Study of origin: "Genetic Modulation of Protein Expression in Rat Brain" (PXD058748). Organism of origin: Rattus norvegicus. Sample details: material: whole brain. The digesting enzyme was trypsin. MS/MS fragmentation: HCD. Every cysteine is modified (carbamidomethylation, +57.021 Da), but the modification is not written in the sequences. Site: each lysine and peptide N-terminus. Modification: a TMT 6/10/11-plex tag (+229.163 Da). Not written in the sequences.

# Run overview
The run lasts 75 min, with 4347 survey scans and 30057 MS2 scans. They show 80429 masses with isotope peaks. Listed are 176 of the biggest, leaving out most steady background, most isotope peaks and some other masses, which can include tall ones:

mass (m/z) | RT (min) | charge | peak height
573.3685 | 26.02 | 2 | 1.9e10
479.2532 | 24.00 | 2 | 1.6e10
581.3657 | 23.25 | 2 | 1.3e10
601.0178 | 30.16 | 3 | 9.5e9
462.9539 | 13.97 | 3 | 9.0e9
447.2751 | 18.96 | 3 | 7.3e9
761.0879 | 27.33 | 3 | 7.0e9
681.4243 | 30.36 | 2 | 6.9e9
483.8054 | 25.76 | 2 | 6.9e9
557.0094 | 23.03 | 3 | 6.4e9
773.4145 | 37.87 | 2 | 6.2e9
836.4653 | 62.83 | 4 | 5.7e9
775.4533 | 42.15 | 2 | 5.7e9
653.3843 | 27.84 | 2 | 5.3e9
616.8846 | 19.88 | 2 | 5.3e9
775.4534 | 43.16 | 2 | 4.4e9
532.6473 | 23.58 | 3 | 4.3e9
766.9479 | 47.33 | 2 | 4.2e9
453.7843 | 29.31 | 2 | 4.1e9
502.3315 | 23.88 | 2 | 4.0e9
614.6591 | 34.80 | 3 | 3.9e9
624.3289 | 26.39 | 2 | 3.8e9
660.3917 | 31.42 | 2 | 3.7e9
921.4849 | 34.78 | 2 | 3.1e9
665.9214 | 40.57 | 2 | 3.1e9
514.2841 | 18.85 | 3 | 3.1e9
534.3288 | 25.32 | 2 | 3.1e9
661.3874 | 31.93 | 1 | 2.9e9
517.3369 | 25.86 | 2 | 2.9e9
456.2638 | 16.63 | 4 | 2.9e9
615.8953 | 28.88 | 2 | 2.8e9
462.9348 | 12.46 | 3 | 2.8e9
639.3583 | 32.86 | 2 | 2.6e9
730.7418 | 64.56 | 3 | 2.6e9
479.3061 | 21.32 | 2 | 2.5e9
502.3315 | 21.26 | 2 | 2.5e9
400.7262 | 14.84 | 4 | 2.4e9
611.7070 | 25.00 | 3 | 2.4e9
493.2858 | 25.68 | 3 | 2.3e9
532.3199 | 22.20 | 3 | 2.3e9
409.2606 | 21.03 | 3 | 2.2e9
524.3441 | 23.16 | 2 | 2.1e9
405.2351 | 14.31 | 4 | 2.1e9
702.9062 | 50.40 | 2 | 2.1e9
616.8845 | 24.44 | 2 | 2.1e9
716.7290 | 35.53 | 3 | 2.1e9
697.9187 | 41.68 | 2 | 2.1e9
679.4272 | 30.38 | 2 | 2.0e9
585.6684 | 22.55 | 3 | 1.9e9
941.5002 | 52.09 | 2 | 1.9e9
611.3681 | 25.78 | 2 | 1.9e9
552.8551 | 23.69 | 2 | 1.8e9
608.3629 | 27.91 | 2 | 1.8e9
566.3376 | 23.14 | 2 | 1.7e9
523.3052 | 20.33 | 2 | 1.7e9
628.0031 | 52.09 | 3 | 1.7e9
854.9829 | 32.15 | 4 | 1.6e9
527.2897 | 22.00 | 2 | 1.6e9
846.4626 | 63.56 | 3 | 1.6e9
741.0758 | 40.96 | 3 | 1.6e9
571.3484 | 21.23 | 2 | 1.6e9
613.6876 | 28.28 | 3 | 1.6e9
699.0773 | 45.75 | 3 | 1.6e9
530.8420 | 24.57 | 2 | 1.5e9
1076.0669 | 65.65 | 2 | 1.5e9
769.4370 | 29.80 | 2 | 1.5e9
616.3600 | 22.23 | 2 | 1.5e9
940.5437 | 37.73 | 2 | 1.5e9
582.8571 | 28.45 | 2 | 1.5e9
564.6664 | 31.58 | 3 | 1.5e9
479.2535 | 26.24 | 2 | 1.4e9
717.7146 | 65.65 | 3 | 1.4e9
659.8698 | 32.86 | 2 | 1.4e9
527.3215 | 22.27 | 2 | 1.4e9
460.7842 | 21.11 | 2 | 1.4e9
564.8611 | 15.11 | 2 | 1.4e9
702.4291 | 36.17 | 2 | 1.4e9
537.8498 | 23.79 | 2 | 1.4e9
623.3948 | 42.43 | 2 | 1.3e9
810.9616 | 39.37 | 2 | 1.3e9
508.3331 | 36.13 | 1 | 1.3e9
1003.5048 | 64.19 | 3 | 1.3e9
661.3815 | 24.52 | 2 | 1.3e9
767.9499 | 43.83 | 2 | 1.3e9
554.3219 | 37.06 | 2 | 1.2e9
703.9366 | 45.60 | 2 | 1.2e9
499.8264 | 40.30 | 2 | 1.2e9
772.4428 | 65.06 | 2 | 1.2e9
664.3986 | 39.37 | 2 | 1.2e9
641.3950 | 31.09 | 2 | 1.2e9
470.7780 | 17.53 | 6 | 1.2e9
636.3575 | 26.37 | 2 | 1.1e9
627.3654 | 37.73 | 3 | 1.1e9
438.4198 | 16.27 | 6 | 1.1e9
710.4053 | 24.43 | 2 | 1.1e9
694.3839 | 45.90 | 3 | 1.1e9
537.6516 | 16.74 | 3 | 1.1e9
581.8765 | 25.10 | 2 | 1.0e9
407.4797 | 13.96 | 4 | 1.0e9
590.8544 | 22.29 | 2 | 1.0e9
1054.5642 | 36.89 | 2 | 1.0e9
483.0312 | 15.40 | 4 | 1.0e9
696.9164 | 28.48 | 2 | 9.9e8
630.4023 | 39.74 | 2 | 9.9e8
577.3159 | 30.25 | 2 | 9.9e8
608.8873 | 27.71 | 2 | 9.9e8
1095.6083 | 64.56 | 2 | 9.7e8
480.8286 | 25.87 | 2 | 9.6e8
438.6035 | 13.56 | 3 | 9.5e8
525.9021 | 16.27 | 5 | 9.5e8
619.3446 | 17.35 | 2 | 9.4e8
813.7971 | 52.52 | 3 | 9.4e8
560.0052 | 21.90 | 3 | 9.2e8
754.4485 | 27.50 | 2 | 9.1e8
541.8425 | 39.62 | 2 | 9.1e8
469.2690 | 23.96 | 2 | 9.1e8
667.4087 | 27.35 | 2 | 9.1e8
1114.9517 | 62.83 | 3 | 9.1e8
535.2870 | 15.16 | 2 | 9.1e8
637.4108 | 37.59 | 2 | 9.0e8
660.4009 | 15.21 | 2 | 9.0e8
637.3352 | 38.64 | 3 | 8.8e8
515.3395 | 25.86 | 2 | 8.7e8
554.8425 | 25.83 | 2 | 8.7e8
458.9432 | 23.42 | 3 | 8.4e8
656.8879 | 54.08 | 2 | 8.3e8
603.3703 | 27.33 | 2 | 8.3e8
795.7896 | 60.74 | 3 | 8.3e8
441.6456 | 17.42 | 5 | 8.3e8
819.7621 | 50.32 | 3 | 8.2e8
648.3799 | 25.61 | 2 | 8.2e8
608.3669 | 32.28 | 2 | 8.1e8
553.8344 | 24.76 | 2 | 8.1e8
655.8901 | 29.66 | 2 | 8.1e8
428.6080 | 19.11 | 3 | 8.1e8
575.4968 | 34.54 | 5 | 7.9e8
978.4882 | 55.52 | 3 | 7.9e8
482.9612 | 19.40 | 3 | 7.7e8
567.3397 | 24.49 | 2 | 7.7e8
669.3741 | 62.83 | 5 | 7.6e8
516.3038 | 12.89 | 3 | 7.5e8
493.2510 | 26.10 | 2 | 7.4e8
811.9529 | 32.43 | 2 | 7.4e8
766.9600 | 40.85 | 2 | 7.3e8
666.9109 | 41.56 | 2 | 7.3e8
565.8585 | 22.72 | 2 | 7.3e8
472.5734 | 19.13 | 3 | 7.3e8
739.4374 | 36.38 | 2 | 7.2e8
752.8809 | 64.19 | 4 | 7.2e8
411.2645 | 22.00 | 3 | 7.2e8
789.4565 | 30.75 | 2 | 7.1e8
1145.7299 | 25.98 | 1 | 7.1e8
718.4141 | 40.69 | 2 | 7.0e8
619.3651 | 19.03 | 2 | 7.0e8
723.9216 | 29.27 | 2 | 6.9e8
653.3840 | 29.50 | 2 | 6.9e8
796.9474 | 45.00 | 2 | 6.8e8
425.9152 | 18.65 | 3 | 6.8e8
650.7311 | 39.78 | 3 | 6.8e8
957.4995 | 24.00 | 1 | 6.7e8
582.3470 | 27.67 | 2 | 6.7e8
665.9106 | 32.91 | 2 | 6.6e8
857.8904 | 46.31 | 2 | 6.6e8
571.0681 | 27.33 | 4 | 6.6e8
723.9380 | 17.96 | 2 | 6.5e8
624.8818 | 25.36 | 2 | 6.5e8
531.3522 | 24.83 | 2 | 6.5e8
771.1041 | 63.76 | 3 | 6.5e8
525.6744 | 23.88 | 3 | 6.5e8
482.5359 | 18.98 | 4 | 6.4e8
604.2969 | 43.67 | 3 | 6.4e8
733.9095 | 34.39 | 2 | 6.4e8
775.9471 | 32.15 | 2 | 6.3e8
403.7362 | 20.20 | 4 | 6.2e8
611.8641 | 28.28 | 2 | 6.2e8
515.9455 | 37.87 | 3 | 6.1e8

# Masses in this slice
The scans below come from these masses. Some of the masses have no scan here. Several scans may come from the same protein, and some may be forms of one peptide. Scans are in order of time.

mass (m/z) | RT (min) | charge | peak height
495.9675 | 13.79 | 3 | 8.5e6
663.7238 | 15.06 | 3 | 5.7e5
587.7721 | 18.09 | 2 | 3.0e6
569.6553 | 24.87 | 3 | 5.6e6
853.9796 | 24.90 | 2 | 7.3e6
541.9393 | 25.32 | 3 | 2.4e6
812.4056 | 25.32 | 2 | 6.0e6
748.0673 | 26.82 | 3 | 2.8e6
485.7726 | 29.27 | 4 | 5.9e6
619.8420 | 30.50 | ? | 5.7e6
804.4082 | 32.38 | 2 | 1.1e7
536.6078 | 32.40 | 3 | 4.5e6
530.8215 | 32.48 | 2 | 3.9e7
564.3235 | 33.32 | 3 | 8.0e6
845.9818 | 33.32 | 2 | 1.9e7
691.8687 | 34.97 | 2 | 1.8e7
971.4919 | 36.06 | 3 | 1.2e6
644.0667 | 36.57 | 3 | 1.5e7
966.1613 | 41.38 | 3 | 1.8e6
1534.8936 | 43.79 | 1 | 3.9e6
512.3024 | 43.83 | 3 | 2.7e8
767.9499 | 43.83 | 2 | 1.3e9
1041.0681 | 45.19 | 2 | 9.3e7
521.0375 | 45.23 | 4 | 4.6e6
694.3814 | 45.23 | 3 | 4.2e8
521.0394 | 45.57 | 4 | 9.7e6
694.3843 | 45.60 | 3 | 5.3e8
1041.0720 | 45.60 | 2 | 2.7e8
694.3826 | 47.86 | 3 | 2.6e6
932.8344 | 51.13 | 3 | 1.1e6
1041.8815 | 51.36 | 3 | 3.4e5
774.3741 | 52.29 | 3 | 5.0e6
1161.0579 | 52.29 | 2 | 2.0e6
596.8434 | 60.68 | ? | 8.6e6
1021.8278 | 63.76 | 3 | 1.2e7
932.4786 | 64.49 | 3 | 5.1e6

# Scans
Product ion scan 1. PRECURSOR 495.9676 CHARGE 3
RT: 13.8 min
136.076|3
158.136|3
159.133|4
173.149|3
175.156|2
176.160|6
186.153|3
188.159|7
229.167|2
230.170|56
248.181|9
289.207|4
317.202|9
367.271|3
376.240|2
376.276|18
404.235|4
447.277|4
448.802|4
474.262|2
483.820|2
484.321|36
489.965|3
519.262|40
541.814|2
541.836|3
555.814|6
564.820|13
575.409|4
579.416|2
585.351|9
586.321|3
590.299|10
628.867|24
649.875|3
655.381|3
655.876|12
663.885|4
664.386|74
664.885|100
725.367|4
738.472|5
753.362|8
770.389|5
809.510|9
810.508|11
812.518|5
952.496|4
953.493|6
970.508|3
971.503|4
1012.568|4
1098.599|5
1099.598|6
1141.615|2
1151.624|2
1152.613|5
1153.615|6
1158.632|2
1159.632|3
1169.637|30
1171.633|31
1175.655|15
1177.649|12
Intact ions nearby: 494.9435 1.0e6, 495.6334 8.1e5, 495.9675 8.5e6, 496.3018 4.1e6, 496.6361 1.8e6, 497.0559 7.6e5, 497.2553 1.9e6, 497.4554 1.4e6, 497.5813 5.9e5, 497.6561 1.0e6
Peak identities: y1+ = 376.276, y2++ = 367.271, y3++ = 448.802, y4++ = 484.321, y5++ = 541.836, y6++ = 585.351, b1+ = 317.202, b2+ = 404.235, b3+ = 519.262, b4+ = 590.299, b5+ = 753.362, b6++ = 555.814, a1+ = 289.207, a2+ = 376.240, a5+ = 725.367, parent-H2O+++ = 489.965, immonium Y = 136.076, tag ion = 230.170
Top hit: SSDAYKK - 0.99
From: Synaptosomal-associated protein 25 (Snap25, P60881)

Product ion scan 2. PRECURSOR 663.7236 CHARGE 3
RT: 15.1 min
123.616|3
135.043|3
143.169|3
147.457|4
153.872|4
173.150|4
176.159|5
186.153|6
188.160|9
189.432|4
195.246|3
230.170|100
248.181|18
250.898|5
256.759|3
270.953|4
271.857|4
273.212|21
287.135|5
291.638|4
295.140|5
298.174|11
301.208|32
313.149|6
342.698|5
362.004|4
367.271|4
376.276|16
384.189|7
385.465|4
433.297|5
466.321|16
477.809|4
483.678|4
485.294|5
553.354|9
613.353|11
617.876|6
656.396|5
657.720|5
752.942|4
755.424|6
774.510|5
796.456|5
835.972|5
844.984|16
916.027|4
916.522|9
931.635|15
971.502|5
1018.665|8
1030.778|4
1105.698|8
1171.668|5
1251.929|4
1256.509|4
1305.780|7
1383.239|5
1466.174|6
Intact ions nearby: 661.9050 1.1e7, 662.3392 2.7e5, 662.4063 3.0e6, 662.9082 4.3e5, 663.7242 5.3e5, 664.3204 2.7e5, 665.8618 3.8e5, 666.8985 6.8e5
Peak identities: y1+ = 376.276, y2++ = 367.271, y4+ = 931.635, y4++ = 466.321, y5+ = 1018.665, y6+ = 1105.698, y6++ = 553.354, y7++ = 617.876, y8+ = 1305.780, y10++ = 752.942, y11++ = 796.456, y12++ = 844.984, b1+ = 301.208, b3+ = 485.294, b4+ = 613.353, b6+ = 755.424, b8+ = 971.502, y12-H2O++ = 835.972, a1+ = 273.212, parent-H2O+++ = 657.720, internal-SQA = 287.135, internal-PSQ-H2O = 295.140, internal-PSQ = 313.149, internal-PSQA = 384.189, tag ion = 230.170
Top hit: APSQAAESSPTKK - 0.99
From: Similar to RalBP1 associated Eps domain containing protein 2 (RalBP1-interacting protein 2) (Predicted) (Reps2, A6K2P2)

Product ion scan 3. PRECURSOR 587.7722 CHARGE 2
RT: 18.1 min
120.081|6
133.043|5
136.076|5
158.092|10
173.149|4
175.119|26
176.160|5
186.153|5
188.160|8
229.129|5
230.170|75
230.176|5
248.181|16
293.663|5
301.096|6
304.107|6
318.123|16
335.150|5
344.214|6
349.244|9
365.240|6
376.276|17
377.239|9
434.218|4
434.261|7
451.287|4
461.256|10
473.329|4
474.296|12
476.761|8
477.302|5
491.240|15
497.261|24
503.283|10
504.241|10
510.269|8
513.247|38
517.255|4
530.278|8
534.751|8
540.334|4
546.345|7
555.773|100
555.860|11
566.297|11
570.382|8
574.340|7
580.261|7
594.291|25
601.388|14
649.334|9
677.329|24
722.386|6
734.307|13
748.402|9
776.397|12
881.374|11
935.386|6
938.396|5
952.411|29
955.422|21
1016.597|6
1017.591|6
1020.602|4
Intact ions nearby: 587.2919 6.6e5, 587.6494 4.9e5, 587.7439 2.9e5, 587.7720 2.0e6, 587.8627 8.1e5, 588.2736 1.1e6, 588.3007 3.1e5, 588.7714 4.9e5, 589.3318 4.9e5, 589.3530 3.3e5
Peak identities: y1+ = 175.119, y2+ = 335.150, y3+ = 434.218, b1+ = 377.239, b2+ = 434.261, b3+ = 594.291, y1-NH3+ = 158.092, y2-NH3+ = 318.123, y4-CH4SO+ = 517.255, y6-CH4SO+ = 734.307, b4-CH4SO+ = 677.329, b5-CH4SO+ = 776.397, a1+ = 349.244, a3+ = 566.297, parent-CH4SO++ = 555.773, immonium F = 120.081, immonium C(cam) = 133.043, tag ion = 230.170
Top hit: FGCM[Oxidation]VCR - 0.99
From: Prostamide/prostaglandin F synthase (Prxl2b, D3ZVR7)

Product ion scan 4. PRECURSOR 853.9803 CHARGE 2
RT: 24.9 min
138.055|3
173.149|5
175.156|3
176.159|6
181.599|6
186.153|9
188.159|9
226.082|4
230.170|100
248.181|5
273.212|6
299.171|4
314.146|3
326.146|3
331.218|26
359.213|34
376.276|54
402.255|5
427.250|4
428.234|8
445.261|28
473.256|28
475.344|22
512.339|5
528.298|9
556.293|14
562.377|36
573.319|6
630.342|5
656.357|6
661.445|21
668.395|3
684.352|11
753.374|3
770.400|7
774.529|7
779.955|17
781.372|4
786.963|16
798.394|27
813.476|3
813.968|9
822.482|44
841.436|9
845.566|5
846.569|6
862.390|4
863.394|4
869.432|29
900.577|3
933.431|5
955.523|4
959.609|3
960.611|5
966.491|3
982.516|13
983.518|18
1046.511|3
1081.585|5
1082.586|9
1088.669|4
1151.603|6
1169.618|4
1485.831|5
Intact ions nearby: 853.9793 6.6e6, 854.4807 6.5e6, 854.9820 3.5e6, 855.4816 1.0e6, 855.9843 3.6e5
Peak identities: y1+ = 376.276, y2+ = 475.344, y3+ = 562.377, y4+ = 661.445, y5+ = 774.529, y6+ = 845.566, y7+ = 959.609, b1+ = 359.213, b2+ = 473.256, b5+ = 862.390, b6+ = 933.431, b7+ = 1046.511, b3-CH4SO+ = 556.293, b4-CH4SO+ = 684.352, b5-CH4SO+ = 798.394, b6-CH4SO+ = 869.432, b7-CH4SO+ = 982.516, b8-CH4SO+ = 1081.585, a1+ = 331.218, a2+ = 445.261, internal-NAI = 299.171, internal-QNA = 314.146, tag ion = 230.170, b5+ isotope = 863.394
Top hit: ENM[Oxidation]QNAIVSVK - 0.99
From: Inactive phospholipase C-like protein 1 (Plcl1, Q62688)

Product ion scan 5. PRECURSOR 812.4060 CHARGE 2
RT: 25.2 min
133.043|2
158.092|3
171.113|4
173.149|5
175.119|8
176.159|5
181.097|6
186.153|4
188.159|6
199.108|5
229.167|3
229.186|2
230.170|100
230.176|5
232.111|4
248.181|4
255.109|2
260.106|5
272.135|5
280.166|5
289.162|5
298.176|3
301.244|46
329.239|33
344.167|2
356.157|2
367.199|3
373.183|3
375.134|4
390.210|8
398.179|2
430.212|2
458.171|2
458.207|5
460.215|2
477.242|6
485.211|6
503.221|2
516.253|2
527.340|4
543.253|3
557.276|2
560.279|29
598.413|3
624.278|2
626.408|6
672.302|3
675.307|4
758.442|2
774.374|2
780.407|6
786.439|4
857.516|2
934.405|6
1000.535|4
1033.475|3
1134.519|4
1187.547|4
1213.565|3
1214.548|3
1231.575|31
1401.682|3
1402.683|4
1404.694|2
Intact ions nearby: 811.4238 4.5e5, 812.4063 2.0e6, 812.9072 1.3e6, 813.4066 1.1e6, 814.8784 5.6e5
Peak identities: y1+ = 175.119, y2+ = 289.162, y3+ = 390.210, y4+ = 477.242, y5+ = 624.278, b1+ = 329.239, b3+ = 527.340, b4+ = 626.408, b5+ = 786.439, b7+ = 1000.535, y1-NH3+ = 158.092, y2-NH3+ = 272.135, y3-NH3+ = 373.183, y4-NH3+ = 460.215, y5-CH4SO+ = 560.279, y6-CH4SO+ = 675.307, y7-CH4SO+ = 774.374, y8-CH4SO+ = 934.405, y9-CH4SO+ = 1033.475, y10-CH4SO+ = 1134.519, y11-CH4SO+ = 1231.575, a1+ = 301.244, a4+ = 598.413, a5+ = 758.442, parent-CH4SO++ = 780.407, internal-PTV-H2O = 280.166, internal-PTV = 298.176, internal-CVD = 375.134, internal-PTVC = 458.207, internal-PTVCV = 557.276, internal-PTVCVD = 672.302, immonium C(cam) = 133.043, tag ion = 230.170
Top hit: VPTVCVDM[Oxidation]STNR - 0.99
From: Serine/threonine-protein kinase A-Raf (Araf, P14056)

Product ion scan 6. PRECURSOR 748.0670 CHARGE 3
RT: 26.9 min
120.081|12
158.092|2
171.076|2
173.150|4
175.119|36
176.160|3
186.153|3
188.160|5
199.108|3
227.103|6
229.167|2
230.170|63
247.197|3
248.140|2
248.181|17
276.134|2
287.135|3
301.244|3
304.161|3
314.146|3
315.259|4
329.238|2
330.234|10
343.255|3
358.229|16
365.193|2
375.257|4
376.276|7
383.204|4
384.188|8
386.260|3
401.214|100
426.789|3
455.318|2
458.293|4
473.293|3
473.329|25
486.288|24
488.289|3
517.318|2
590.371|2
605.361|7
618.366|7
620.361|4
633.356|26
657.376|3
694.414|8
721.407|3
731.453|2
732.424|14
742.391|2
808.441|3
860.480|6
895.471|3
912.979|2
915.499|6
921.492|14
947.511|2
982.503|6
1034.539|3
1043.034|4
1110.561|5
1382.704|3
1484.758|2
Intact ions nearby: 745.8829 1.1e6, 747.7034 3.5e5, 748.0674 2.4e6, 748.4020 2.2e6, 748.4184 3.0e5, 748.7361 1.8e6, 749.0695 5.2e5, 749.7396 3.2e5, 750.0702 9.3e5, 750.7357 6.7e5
Peak identities: y1+ = 175.119, y2+ = 304.161, y3+ = 401.214, y10+ = 1382.704, b1+ = 358.229, b2+ = 486.288, b3+ = 633.356, b4+ = 732.424, b5+ = 860.480, b6+ = 947.511, b7+ = 1034.539, b12++ = 921.492, y1-NH3+ = 158.092, y2-NH3+ = 287.135, y3-H2O+ = 383.204, y3-NH3+ = 384.188, b12-NH3++ = 912.979, a1+ = 330.234, a2+ = 458.293, a3+ = 605.361, parent-NH3+++ = 742.391, internal-PE-CO = 199.108, internal-PE = 227.103, internal-QF-CO = 248.140, internal-QF = 276.134, internal-KD = 473.293, internal-FKD = 620.361, internal-TFKD = 721.407, immonium F = 120.081, tag ion = 230.170
Top hit: QQFVQSSSTFKDPER - 0.99
From: Protocadherin 17 (Predicted) (Pcdh17, A6HU20)

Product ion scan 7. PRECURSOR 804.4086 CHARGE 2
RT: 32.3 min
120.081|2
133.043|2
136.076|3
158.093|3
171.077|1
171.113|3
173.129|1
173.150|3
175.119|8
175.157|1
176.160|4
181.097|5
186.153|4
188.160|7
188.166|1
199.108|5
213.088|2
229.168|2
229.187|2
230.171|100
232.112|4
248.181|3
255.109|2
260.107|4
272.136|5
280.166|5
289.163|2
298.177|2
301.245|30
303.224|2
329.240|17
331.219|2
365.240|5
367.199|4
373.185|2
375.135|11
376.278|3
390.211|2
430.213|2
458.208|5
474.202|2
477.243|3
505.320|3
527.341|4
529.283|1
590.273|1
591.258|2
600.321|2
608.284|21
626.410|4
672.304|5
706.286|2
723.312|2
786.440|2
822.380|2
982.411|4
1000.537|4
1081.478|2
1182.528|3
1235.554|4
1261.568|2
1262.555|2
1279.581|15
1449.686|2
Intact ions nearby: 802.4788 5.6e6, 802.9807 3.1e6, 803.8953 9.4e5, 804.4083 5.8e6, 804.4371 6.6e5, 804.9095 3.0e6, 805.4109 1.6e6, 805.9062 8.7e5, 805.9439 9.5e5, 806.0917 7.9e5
Against scan 5, the neutral mass is about 15.99 Da lighter. Shared peaks include scan 5's b3+, b4+, b5+, b7+, y1+, y2+, y3+ and y4+. Shifted by that mass: that scan's y5+ to 608.284.
Peak identities: y1+ = 175.119, y2+ = 289.163, y3+ = 390.211, y4+ = 477.243, y5+ = 608.284, y6+ = 723.312, y7+ = 822.380, y8+ = 982.411, y9+ = 1081.478, y10+ = 1182.528, y11+ = 1279.581, b1+ = 329.240, b3+ = 527.341, b4+ = 626.410, b5+ = 786.440, b7+ = 1000.537, y1-NH3+ = 158.093, y2-NH3+ = 272.136, y3-NH3+ = 373.185, y5-H2O+ = 590.273, y5-NH3+ = 591.258, y6-NH3+ = 706.286, y11-H2O+ = 1261.568, y11-NH3+ = 1262.555, a1+ = 301.245, internal-PTV-H2O = 280.166, internal-PTV = 298.177, internal-CVD = 375.135, internal-PTVC = 458.208, internal-VCVD = 474.202, internal-PTVCVD = 672.304, immonium C(cam) = 133.043, tag ion = 230.171
Top hit: VPTVCVDMSTNR - 0.99
From: Serine/threonine-protein kinase A-Raf (Araf, P14056)

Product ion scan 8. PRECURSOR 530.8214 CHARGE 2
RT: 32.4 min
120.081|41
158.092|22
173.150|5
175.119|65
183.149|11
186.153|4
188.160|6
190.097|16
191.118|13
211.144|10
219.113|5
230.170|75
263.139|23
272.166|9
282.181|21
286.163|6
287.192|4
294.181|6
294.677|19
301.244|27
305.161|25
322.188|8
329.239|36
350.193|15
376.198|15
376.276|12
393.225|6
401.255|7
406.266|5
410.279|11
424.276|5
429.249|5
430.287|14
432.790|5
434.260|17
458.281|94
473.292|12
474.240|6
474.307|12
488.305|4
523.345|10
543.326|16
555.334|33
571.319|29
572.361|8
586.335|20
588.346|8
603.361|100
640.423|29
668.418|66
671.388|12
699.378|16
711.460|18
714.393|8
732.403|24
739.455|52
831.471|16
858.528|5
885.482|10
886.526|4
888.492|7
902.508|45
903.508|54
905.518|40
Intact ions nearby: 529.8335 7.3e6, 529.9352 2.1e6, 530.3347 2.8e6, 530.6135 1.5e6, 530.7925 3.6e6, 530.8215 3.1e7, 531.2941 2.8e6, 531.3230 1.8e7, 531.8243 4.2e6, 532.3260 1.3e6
Peak identities: y1+ = 175.119, y2+ = 322.188, y3+ = 393.225, y5+ = 603.361, y6+ = 732.403, b1+ = 329.239, b2+ = 458.281, b3+ = 555.334, b4+ = 668.418, b5+ = 739.455, b6+ = 886.526, y1-NH3+ = 158.092, y2-NH3+ = 305.161, y3-NH3+ = 376.198, y5-NH3+ = 586.335, y6-H2O+ = 714.393, a1+ = 301.244, a2+ = 430.287, a4+ = 640.423, a5+ = 711.460, a6+ = 858.528, internal-PL-CO = 183.149, internal-AF-CO = 191.118, internal-PL = 211.144, internal-AF = 219.113, internal-PLA = 282.181, internal-PLAF = 429.249, immonium F = 120.081, tag ion = 230.170
Top hit: VEPLAFR - 0.99
From: Beta-hexosaminidase subunit alpha (Hexa, Q641X3)

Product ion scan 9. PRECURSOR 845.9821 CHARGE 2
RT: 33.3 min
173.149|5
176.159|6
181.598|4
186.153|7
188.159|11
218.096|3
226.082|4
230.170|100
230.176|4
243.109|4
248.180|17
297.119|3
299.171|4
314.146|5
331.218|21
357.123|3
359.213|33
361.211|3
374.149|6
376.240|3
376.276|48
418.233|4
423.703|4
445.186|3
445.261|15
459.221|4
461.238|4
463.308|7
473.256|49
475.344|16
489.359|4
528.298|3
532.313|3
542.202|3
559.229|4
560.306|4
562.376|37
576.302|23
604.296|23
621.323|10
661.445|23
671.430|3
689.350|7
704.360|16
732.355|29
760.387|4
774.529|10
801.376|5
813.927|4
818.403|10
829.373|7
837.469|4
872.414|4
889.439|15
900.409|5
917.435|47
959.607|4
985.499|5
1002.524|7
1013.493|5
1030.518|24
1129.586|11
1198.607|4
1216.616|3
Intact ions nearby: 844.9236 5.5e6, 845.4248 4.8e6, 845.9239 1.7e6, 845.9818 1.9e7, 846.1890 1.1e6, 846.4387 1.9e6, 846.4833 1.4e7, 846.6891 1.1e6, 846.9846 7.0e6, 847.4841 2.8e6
Compared with scan 4, this peptide measures about 16.00 Da lighter. The peaks in common include scan 4's b1+, b2+, y1+, y2+, y3+, y4+, y5+ and y7+. Shifted by that mass: that scan's b6+ to 917.435, b7+ to 1030.518.
Peak identities: y1+ = 376.276, y2+ = 475.344, y3+ = 562.376, y4+ = 661.445, y5+ = 774.529, y7+ = 959.607, b1+ = 359.213, b2+ = 473.256, b3+ = 604.296, b4+ = 732.355, b6+ = 917.435, b7+ = 1030.518, b8+ = 1129.586, b9+ = 1216.616, b5-NH3+ = 829.373, b6-NH3+ = 900.409, b7-NH3+ = 1013.493, b9-H2O+ = 1198.607, a1+ = 331.218, a2+ = 445.261, a3+ = 576.302, a4+ = 704.360, a6+ = 889.439, a7+ = 1002.524, parent-NH3++ = 837.469, internal-QN = 243.109, internal-NAI = 299.171, internal-QNA = 314.146, internal-NMQ = 374.149, internal-MQNA = 445.186, tag ion = 230.170
Top hit: ENMQNAIVSVK - 0.99
From: Inactive phospholipase C-like protein 1 (Plcl1, Q62688)

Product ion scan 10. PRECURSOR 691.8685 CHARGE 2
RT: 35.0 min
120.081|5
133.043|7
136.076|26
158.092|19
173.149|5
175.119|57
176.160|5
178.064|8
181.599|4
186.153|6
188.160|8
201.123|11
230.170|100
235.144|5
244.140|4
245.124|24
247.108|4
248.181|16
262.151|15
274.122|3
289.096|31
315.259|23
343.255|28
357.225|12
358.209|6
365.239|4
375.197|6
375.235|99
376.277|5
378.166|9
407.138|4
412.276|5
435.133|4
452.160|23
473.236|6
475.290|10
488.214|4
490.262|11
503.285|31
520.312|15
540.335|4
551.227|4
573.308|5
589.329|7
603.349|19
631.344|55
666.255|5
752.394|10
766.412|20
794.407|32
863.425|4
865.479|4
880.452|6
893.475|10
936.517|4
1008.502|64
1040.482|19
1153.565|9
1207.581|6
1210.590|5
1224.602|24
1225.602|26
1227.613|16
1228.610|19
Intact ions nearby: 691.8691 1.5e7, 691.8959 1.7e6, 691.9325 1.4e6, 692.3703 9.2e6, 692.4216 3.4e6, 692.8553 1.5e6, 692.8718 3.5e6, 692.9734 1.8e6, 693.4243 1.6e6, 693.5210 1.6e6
Peak identities: y1+ = 175.119, y2+ = 262.151, y3+ = 375.235, y4+ = 490.262, y5+ = 589.329, y6+ = 752.394, y7+ = 880.452, y8+ = 1040.482, b1+ = 343.255, b2+ = 503.285, b3+ = 631.344, b4+ = 794.407, b5+ = 893.475, b6+ = 1008.502, y1-NH3+ = 158.092, y2-H2O+ = 244.140, y2-NH3+ = 245.124, y3-H2O+ = 357.225, y3-NH3+ = 358.209, y4-NH3+ = 473.236, y7-NH3+ = 863.425, a1+ = 315.259, a2+ = 475.290, a3+ = 603.349, a4+ = 766.412, a5+ = 865.479, internal-IS = 201.123, internal-CQ = 289.096, internal-YVD = 378.166, internal-CQY = 452.160, internal-CQYV = 551.227, immonium C(cam) = 133.043, immonium Y = 136.076, tag ion = 230.170
Top hit: LCQYVDISR - 0.99
From: TBC1 domain containing kinase (Tbck, A0ABK0M685)

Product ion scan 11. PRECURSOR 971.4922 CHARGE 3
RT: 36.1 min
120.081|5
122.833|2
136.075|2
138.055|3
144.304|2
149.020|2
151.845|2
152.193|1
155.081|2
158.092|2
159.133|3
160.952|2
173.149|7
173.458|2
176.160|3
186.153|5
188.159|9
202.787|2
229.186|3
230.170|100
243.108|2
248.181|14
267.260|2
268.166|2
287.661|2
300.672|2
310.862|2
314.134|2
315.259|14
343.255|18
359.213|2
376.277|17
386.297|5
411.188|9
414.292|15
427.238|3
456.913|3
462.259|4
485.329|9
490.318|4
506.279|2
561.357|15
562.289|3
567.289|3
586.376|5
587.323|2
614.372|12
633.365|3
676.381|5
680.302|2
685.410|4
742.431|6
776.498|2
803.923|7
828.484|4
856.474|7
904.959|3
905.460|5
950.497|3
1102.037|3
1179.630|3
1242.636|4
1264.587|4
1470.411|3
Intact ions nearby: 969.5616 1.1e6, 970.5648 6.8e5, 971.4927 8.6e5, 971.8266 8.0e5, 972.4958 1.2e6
Peak identities: y1+ = 376.277, y2+ = 490.318, y3+ = 561.357, y4+ = 676.381, y9+ = 1242.636, y14++ = 904.959, b1+ = 343.255, b2+ = 414.292, b3+ = 485.329, b4+ = 614.372, b5+ = 685.410, b6+ = 742.431, b7+ = 856.474, a1+ = 315.259, a2+ = 386.297, a4+ = 586.376, a7+ = 828.484, internal-AGN = 243.108, internal-PTD = 314.134, internal-PPTD = 411.188, immonium F = 120.081, tag ion = 230.170, y14++ isotope = 905.460
Top hit: LAAEAGNM[Oxidation]TRPPTDASFNFDANK - 0.99
From: Dystrobrevin (Dtnb, A0A0G2JVM6)

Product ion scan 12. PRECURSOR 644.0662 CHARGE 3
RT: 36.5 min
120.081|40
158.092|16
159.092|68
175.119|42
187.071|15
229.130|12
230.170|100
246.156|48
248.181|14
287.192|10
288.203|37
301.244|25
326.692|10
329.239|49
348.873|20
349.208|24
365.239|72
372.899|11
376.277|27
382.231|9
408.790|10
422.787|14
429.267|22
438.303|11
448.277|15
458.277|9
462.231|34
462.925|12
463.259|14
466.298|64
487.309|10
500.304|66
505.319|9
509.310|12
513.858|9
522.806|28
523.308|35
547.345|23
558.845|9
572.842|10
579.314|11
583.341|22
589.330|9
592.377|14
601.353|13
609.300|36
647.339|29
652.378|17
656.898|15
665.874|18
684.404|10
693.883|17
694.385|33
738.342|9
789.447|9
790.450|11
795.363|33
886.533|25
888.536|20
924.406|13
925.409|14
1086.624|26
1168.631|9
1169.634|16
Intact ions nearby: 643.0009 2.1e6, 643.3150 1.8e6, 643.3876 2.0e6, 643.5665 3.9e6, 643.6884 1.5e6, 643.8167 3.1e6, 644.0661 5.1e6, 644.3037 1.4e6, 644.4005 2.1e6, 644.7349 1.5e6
Peak identities: y1+ = 376.277, y2+ = 505.319, y7+ = 1086.624, b1+ = 287.192, b3+ = 487.309, b4++ = 422.787, b7++ = 592.377, b8++ = 656.898, tag ion = 230.170
Top hit: GLSKPLEELEK - 0.90
From: Nuclear receptor co-repressor 2 (Ncor2, A0A0G2JU91)

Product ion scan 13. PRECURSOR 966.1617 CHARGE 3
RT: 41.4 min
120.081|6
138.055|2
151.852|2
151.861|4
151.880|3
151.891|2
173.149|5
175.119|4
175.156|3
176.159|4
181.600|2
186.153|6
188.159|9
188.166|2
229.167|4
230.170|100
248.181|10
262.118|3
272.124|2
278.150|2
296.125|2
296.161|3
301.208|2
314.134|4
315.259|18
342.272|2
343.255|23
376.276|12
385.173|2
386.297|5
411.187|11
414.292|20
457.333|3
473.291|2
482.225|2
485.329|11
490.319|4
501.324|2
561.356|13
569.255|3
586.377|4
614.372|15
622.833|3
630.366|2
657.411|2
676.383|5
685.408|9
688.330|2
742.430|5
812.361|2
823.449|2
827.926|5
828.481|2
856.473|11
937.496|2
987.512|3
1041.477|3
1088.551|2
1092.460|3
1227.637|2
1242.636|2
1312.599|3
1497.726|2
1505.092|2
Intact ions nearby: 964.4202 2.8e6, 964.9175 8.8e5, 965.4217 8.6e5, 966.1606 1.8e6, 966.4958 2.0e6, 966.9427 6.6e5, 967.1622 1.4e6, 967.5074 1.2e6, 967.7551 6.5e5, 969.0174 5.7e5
Relative to scan 11, the neutral mass is about 15.99 Da lighter. Recurring here: that scan's b5+, b6+, b7+, y1+, y2+, y3+, y4+ and y9+.
Peak identities: y1+ = 376.276, y2+ = 490.319, y3+ = 561.356, y4+ = 676.383, y5+ = 823.449, y6+ = 937.496, y9+ = 1242.636, b1+ = 343.255, b2+ = 414.292, b3+ = 485.329, b4+ = 614.372, b5+ = 685.408, b6+ = 742.430, b7+ = 856.473, b8+ = 987.512, b10++ = 622.833, b14++ = 827.926, y2-NH3+ = 473.291, b10-NH3+ = 1227.637, a1+ = 315.259, a2+ = 386.297, a3+ = 457.333, a4+ = 586.377, a5+ = 657.411, a7+ = 828.481, internal-FN = 262.118, internal-AAE = 272.124, internal-PPT-H2O = 278.150, internal-PTD-H2O = 296.125, internal-PPT = 296.161, internal-PTD = 314.134, internal-PTDA = 385.173, internal-PPTD = 411.187, internal-PPTDA = 482.225, internal-PPTDAS = 569.255, immonium F = 120.081, tag ion = 230.170
Top hit: LAAEAGNMTRPPTDASFNFDANK - 0.99
From: Dystrobrevin (Dtnb, A0A0G2JVM6)

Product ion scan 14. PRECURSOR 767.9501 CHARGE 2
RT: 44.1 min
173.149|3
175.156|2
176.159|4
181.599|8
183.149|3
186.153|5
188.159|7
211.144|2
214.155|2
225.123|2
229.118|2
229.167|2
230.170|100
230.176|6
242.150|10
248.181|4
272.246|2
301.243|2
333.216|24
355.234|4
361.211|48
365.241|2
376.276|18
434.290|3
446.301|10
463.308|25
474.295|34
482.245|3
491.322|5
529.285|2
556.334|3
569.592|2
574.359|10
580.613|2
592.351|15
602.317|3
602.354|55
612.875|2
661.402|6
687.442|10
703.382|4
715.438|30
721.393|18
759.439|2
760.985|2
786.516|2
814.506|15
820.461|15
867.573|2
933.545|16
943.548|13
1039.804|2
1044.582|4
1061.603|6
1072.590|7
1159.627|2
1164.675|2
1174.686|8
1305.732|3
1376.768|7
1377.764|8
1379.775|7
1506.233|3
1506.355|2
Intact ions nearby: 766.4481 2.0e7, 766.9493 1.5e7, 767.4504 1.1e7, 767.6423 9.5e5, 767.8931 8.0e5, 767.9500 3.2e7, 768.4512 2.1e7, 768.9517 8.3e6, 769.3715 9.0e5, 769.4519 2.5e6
Peak identities: y1+ = 376.276, y2+ = 463.308, y3+ = 592.351, y4+ = 721.393, y5+ = 820.461, y6+ = 933.545, y7+ = 1061.603, y8+ = 1174.686, b1+ = 361.211, b2+ = 474.295, b3+ = 602.354, b4+ = 715.438, b5+ = 814.506, b6+ = 943.548, b7+ = 1072.590, b8+ = 1159.627, y4-H2O+ = 703.382, y7-NH3+ = 1044.582, a1+ = 333.216, a2+ = 446.301, a3+ = 574.359, a4+ = 687.442, a5+ = 786.516, parent-NH3++ = 759.439, internal-LQ-CO = 214.155, internal-VE = 229.118, internal-LQ = 242.150, internal-LQL = 355.234, tag ion = 230.170
Top hit: MLQLVEESK - 0.99
From: Synaptosomal-associated protein 25 (Snap25, P60881)

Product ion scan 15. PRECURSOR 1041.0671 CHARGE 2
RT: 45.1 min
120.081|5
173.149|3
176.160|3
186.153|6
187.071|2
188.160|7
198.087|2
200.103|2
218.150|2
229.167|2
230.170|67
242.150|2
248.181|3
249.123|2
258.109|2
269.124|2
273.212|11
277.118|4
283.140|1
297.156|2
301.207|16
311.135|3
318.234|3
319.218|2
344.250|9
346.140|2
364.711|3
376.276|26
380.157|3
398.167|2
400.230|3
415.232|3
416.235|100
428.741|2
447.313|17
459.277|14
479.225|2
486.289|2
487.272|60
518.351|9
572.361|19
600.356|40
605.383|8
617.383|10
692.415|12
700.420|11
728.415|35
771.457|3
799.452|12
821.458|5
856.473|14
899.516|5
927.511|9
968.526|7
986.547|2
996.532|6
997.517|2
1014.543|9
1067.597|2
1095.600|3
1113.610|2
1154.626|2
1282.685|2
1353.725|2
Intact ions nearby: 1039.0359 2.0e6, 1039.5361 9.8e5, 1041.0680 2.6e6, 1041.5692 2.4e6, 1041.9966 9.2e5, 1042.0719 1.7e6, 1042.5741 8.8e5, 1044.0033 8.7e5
Peak identities: y1+ = 376.276, y2+ = 447.313, y3+ = 518.351, y4+ = 605.383, y5+ = 692.415, y6+ = 821.458, y7+ = 968.526, y8+ = 1067.597, y9+ = 1154.626, y11+ = 1282.685, y12+ = 1353.725, b1+ = 301.207, b2+ = 416.235, b3+ = 487.272, b4+ = 600.356, b5+ = 728.415, b6+ = 799.452, b7+ = 856.473, b8+ = 927.511, b9+ = 1014.543, b10+ = 1113.610, b9-H2O+ = 996.532, b9-NH3+ = 997.517, b10-H2O+ = 1095.600, a1+ = 273.212, a3+ = 459.277, a4+ = 572.361, a5+ = 700.420, a6+ = 771.457, a8+ = 899.516, a9+ = 986.547, internal-DA = 187.071, internal-QA = 200.103, internal-LQ = 242.150, internal-FE-CO = 249.123, internal-FE = 277.118, immonium F = 120.081, tag ion = 230.170
Top hit: ADALQAGASVFESSAAK - 0.99
From: Vesicle-associated membrane protein 1 (Vamp1, Q63666)

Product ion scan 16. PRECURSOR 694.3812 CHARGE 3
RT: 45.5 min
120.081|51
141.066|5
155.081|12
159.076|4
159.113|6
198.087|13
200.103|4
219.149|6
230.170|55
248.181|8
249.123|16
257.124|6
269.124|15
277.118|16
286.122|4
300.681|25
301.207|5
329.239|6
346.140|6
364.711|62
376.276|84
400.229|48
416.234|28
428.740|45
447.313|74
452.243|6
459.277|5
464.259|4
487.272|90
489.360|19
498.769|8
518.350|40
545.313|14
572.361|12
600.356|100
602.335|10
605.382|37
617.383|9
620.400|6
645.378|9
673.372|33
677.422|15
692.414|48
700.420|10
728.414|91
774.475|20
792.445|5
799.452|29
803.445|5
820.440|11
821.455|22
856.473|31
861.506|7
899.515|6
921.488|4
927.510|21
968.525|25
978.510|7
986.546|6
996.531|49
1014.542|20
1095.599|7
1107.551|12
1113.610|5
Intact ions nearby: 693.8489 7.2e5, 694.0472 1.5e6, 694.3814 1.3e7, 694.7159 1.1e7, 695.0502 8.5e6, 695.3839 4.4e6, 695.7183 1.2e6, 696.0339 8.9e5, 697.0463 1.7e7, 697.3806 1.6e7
Same neutral mass as scan 15, at another charge and at about the same time. Recurring here: scan 15's b10+, y1+, y2+, y3+, y4+, y5+, y6+ and y7+.
Peak identities: y1+ = 376.276, y2+ = 447.313, y3+ = 518.350, y4+ = 605.382, y5+ = 692.414, y6+ = 821.455, y7+ = 968.525, b1+ = 301.207, b2+ = 416.234, b3+ = 487.272, b4+ = 600.356, b5+ = 728.414, b6+ = 799.452, b7+ = 856.473, b8+ = 927.510, b9+ = 1014.542, b10+ = 1113.610, y6-H2O+ = 803.445, b9-H2O+ = 996.531, b10-H2O+ = 1095.599, a3+ = 459.277, a4+ = 572.361, a5+ = 700.420, a8+ = 899.515, a9+ = 986.546, internal-AS-H2O = 141.066, internal-AS = 159.076, internal-QA = 200.103, internal-FE-CO = 249.123, internal-QAG = 257.124, internal-FE = 277.118, immonium F = 120.081, tag ion = 230.170
Top hit: ADALQAGASVFESSAAK - 0.99
From: Vesicle-associated membrane protein 1 (Vamp1, Q63666)

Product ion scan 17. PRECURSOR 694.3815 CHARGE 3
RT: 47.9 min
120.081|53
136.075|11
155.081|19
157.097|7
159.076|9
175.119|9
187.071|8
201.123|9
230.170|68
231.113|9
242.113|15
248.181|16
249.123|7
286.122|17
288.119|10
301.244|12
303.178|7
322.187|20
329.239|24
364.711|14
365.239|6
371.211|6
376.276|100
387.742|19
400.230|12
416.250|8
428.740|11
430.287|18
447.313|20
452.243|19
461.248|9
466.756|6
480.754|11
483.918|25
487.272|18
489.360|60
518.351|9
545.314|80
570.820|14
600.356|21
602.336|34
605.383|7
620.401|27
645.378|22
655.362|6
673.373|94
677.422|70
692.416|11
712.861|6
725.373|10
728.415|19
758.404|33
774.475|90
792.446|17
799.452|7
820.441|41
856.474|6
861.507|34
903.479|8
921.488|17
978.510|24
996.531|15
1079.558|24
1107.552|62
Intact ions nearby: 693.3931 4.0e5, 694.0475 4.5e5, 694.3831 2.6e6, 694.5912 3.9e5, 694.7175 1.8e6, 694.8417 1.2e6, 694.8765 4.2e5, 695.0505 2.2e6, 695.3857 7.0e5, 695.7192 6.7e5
Same precursor as scan 16, but 2 min later. Recurring here: scan 16's b5+, b6+, b7+, y1+, y2+, y3+, y4+ and y5+.
Peak identities: y1+ = 376.276, y2+ = 447.313, y3+ = 518.351, y4+ = 605.383, y5+ = 692.416, b3+ = 487.272, b4+ = 600.356, b5+ = 728.415, b6+ = 799.452, b7+ = 856.474, y2-NH3+ = 430.287, b9-H2O+ = 996.531, immonium F = 120.081, tag ion = 230.170
Top hit: ADALQAGASVFESSAAK - 0.99
From: Vesicle-associated membrane protein 1 (Vamp1, Q63666)

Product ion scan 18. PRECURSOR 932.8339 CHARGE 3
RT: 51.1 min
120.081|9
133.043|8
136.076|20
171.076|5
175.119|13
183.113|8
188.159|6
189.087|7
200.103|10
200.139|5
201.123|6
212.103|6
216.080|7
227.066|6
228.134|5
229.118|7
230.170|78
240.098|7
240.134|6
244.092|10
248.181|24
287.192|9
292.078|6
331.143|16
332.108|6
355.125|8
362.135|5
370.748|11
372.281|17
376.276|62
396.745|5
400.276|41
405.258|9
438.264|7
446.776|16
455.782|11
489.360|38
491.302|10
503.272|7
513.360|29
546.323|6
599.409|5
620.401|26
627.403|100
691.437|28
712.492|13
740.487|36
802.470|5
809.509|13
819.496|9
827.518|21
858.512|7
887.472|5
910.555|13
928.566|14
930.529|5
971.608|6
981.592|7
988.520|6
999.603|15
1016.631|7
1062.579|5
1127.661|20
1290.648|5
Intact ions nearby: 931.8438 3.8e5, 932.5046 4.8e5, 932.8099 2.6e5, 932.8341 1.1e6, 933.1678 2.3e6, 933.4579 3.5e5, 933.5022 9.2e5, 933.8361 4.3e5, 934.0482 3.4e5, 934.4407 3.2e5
Peak identities: y1+ = 376.276, y2+ = 489.360, y3+ = 620.401, y4+ = 691.437, y5+ = 819.496, y7+ = 1062.579, b1+ = 287.192, b2+ = 400.276, b3+ = 513.360, b4+ = 627.403, b5+ = 740.487, b6+ = 827.518, b7+ = 928.566, b8+ = 999.603, b9+ = 1127.661, y5-NH3+ = 802.470, y6-NH3+ = 930.529, b6-H2O+ = 809.509, b7-H2O+ = 910.555, b8-H2O+ = 981.592, a2+ = 372.281, a4+ = 599.409, a5+ = 712.492, a8+ = 971.608, internal-ST-H2O = 171.076, internal-LS-H2O = 183.113, internal-ST = 189.087, internal-AQ = 200.103, internal-IN-CO = 200.139, internal-LS = 201.123, internal-IN = 228.134, internal-VE = 229.118, internal-DQ = 244.092, internal-QAM = 331.143, internal-SED = 332.108, immonium Y = 136.076, tag ion = 230.170
Top hit: GIINLSTAQVEYSEDQQAMLK - 0.99
From: Kinesin-like protein KIF1B (Kif1b, O88658)

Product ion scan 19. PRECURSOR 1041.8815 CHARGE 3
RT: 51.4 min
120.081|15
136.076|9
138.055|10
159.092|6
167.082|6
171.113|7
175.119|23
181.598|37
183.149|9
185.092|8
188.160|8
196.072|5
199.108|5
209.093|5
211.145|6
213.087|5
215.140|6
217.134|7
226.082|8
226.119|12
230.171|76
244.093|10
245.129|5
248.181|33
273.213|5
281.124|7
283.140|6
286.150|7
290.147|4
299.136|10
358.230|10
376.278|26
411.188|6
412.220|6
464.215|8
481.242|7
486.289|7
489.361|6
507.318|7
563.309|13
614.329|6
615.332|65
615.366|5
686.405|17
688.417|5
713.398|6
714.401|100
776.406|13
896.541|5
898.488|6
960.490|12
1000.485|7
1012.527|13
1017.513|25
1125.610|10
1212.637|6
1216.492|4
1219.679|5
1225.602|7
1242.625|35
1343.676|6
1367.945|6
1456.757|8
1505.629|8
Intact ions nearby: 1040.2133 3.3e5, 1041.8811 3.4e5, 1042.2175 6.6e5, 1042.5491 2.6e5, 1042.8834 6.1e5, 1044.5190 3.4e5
Peak identities: y1+ = 175.119, y6+ = 776.406, y8+ = 960.490, y9+ = 1017.513, y11+ = 1242.625, y12+ = 1343.676, y13+ = 1456.757, b1+ = 358.230, b2+ = 486.289, b3+ = 615.332, b4+ = 714.401, b6+ = 898.488, b7+ = 1012.527, b8+ = 1125.610, b9+ = 1212.637, y2-NH3+ = 286.150, y9-NH3+ = 1000.485, y11-NH3+ = 1225.602, a4+ = 686.405, internal-PS-H2O = 167.082, internal-TP-CO = 171.113, internal-PS = 185.092, internal-TP = 199.108, internal-LT = 215.140, internal-PF-CO = 217.134, internal-NE-H2O = 226.082, internal-PQ = 226.119, internal-NE = 244.093, internal-PF = 245.129, internal-PSN-H2O = 281.124, internal-PQG = 283.140, internal-PSN = 299.136, internal-PSNL = 412.220, immonium F = 120.081, tag ion = 230.171
Top hit: QQEVPSNLSVNELLTPQGPSPFTQQR - 0.99
From: Serine/threonine-protein kinase A-Raf (Araf, P14056)

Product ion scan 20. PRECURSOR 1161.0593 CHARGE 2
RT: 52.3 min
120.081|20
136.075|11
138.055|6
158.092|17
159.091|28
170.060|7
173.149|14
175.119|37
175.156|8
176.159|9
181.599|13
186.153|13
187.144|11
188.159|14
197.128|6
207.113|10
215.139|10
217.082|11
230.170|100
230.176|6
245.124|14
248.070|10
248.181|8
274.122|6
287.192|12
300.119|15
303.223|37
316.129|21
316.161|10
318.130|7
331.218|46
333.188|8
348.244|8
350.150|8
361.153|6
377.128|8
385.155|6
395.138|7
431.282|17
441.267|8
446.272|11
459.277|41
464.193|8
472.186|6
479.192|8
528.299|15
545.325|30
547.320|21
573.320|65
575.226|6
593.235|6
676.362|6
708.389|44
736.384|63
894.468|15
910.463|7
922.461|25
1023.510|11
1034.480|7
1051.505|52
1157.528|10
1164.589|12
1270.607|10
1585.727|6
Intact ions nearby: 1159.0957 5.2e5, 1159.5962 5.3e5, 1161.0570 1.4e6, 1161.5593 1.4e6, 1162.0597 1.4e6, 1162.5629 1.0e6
Peak identities: y1+ = 175.119, y3+ = 333.188, y4+ = 446.272, y5+ = 547.320, y6+ = 676.362, y8+ = 910.463, y10+ = 1157.528, y11+ = 1270.607, y13+ = 1585.727, b1+ = 331.218, b2+ = 459.277, b3+ = 573.320, b4+ = 736.384, b5+ = 922.461, b6+ = 1051.505, b7+ = 1164.589, y1-NH3+ = 158.092, y2-NH3+ = 245.124, y3-NH3+ = 316.161, b2-H2O+ = 441.267, b6-NH3+ = 1034.480, a1+ = 303.223, a2+ = 431.282, a3+ = 545.325, a4+ = 708.389, a5+ = 894.468, a6+ = 1023.510, internal-TL-CO = 187.144, internal-TL-H2O = 197.128, internal-TL = 215.139, internal-SE = 217.082, internal-CS = 248.070, internal-IC = 274.122, internal-SET-H2O = 300.119, internal-WE = 316.129, internal-SET = 318.130, internal-YW = 350.150, internal-ICS = 361.153, internal-CSF-H2O = 377.128, internal-CSF = 395.138, internal-NYW = 464.193, internal-YWE = 479.192, internal-NYWE = 593.235, immonium F = 120.081, immonium Y = 136.075, immonium W = 159.091, tag ion = 230.170
Top hit: TQNYWEICSFSETLASR - 0.99
From: Inactive phospholipase C-like protein 1 (Plcl1, Q62688)

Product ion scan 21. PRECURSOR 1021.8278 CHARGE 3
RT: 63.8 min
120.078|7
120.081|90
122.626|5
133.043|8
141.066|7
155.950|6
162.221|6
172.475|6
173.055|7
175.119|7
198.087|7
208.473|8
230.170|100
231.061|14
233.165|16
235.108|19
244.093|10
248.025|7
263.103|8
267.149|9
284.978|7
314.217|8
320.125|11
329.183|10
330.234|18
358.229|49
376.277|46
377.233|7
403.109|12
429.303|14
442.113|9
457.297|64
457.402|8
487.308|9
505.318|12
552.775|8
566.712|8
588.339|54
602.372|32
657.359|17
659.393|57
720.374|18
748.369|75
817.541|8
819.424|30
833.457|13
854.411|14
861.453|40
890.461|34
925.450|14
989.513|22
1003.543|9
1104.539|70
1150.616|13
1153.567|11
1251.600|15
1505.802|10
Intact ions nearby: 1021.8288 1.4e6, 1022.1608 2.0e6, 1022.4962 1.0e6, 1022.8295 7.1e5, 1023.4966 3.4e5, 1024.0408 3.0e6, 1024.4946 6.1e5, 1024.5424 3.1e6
Peak identities: y1+ = 376.277, y2+ = 505.318, y3+ = 602.372, y4+ = 659.393, y5+ = 819.424, y6+ = 890.461, y7+ = 1003.543, y8+ = 1150.616, b1+ = 358.229, b2+ = 457.297, b3+ = 588.339, b4+ = 748.369, b5+ = 861.453, b6+ = 989.513, b7+ = 1104.539, b8+ = 1251.600, y2-H2O+ = 487.308, a1+ = 330.234, a2+ = 429.303, a4+ = 720.374, a5+ = 833.457, internal-GD = 173.055, internal-DD = 231.061, internal-DF-CO = 235.108, internal-QD = 244.093, internal-DF = 263.103, internal-FGD = 320.125, internal-GDDD = 403.109, immonium F = 120.081, immonium C(cam) = 133.043, tag ion = 230.170
Top hit: QVMCLQDFFGDDDIFIACGPEK - 0.99
From: Serine/threonine-protein kinase DCLK1 (Dclk1, A0A8I5ZWQ8)

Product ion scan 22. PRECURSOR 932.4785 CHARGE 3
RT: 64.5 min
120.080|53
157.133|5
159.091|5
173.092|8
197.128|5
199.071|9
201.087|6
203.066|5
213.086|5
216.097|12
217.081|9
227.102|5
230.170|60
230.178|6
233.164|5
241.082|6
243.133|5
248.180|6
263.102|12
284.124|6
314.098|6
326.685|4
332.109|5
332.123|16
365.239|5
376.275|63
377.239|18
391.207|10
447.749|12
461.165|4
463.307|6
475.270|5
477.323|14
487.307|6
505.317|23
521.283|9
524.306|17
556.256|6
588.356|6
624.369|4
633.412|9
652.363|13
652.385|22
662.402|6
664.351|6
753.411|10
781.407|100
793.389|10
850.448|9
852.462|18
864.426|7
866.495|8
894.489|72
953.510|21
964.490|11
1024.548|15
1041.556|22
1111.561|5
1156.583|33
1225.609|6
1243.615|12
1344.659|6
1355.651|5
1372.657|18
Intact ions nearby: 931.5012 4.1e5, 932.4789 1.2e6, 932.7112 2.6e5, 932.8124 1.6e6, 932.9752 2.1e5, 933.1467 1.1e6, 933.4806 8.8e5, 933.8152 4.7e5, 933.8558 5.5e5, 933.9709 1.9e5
Peak identities: y1+ = 376.275, y2+ = 505.317, y3+ = 652.385, y5+ = 852.462, y6+ = 953.510, y7+ = 1024.548, b1+ = 377.239, b2+ = 524.306, b3+ = 652.363, b4+ = 781.407, b5+ = 894.489, b6+ = 1041.556, b7+ = 1156.583, b8+ = 1243.615, b9+ = 1372.657, y2-H2O+ = 487.307, b8-H2O+ = 1225.609, a3+ = 624.369, a4+ = 753.411, a5+ = 866.495, a9+ = 1344.659, internal-AT = 173.092, internal-SE-H2O = 199.071, internal-AE = 201.087, internal-DS = 203.066, internal-SQ = 216.097, internal-SE = 217.081, internal-EL = 243.133, internal-FD = 263.102, internal-DSE-H2O = 314.098, internal-DSE = 332.109, immonium F = 120.080, tag ion = 230.170
Top hit: FFQELFDSELASQATAEFEK - 0.99
From: Peroxisomal biogenesis factor 19 (Pex19, Q9QYU1)

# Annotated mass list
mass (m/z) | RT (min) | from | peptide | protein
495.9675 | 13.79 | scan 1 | SSDAYKK | Snap25
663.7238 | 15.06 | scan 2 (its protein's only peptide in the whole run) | APSQAAESSPTKK | Reps2 (rests on one peptide)
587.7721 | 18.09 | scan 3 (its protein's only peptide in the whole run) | FGCM[Oxidation]VCR | Prxl2b (rests on one peptide)
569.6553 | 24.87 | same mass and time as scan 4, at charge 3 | ENM[Oxidation]QNAIVSVK | Plcl1
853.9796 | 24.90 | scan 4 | ENM[Oxidation]QNAIVSVK | Plcl1
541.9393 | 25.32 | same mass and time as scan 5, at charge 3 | VPTVCVDM[Oxidation]STNR | Araf
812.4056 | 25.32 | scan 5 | VPTVCVDM[Oxidation]STNR | Araf
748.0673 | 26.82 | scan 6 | QQFVQSSSTFKDPER | Pcdh17
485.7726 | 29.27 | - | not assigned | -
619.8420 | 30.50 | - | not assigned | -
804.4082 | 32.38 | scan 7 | VPTVCVDMSTNR | Araf
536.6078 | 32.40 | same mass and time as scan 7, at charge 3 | VPTVCVDMSTNR | Araf
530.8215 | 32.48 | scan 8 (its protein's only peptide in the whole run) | VEPLAFR | Hexa (rests on one peptide)
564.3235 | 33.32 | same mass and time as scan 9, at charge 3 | ENMQNAIVSVK | Plcl1
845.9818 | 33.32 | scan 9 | ENMQNAIVSVK | Plcl1
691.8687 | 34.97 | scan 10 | LCQYVDISR | Tbck
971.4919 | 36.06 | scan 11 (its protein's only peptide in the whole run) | LAAEAGNM[Oxidation]TRPPTDASFNFDANK | Dtnb (rests on one peptide)
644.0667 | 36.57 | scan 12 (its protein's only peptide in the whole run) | GLSKPLEELEK | Ncor2 (rests on one peptide)
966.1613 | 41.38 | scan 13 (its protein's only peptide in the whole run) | LAAEAGNMTRPPTDASFNFDANK | Dtnb (rests on one peptide)
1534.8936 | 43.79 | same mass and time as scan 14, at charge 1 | MLQLVEESK | Snap25
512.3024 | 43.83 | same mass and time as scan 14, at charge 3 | MLQLVEESK | Snap25
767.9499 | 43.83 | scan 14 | MLQLVEESK | Snap25
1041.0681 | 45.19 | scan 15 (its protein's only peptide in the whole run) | ADALQAGASVFESSAAK | Vamp1 (rests on one peptide)
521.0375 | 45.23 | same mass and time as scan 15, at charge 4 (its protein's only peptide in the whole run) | ADALQAGASVFESSAAK | Vamp1 (rests on one peptide)
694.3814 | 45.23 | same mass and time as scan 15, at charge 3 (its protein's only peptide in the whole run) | ADALQAGASVFESSAAK | Vamp1 (rests on one peptide)
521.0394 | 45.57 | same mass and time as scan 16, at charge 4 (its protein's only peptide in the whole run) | ADALQAGASVFESSAAK | Vamp1 (rests on one peptide)
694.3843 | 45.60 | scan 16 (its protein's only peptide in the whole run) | ADALQAGASVFESSAAK | Vamp1 (rests on one peptide)
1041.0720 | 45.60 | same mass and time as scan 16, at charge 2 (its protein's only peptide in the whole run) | ADALQAGASVFESSAAK | Vamp1 (rests on one peptide)
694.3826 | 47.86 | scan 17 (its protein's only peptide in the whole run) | ADALQAGASVFESSAAK | Vamp1 (rests on one peptide)
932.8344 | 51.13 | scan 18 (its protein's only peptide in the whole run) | GIINLSTAQVEYSEDQQAMLK | Kif1b (rests on one peptide)
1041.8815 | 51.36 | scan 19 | QQEVPSNLSVNELLTPQGPSPFTQQR | Araf
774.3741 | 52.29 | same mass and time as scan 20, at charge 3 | TQNYWEICSFSETLASR | Plcl1
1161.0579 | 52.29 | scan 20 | TQNYWEICSFSETLASR | Plcl1
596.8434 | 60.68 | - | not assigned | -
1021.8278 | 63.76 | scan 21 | QVMCLQDFFGDDDIFIACGPEK | Dclk1
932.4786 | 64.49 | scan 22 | FFQELFDSELASQATAEFEK | Pex19

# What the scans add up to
- Scans 1 and 14: 2 peptides of Synaptosomal-associated protein 25 (Snap25, P60881). These scans cover residues 32-40 and 97-103 of its 206 residues.
- Scans 4, 9 and 20: 2 peptides of Inactive phospholipase C-like protein 1 (Plcl1, Q62688). These scans cover residues 607-623 and 903-913 of its 1096 residues.
- Scans 5, 7 and 19: 2 peptides of Serine/threonine-protein kinase A-Raf (Araf, P14056). These scans cover residues 140-151 and 167-192 of its 604 residues.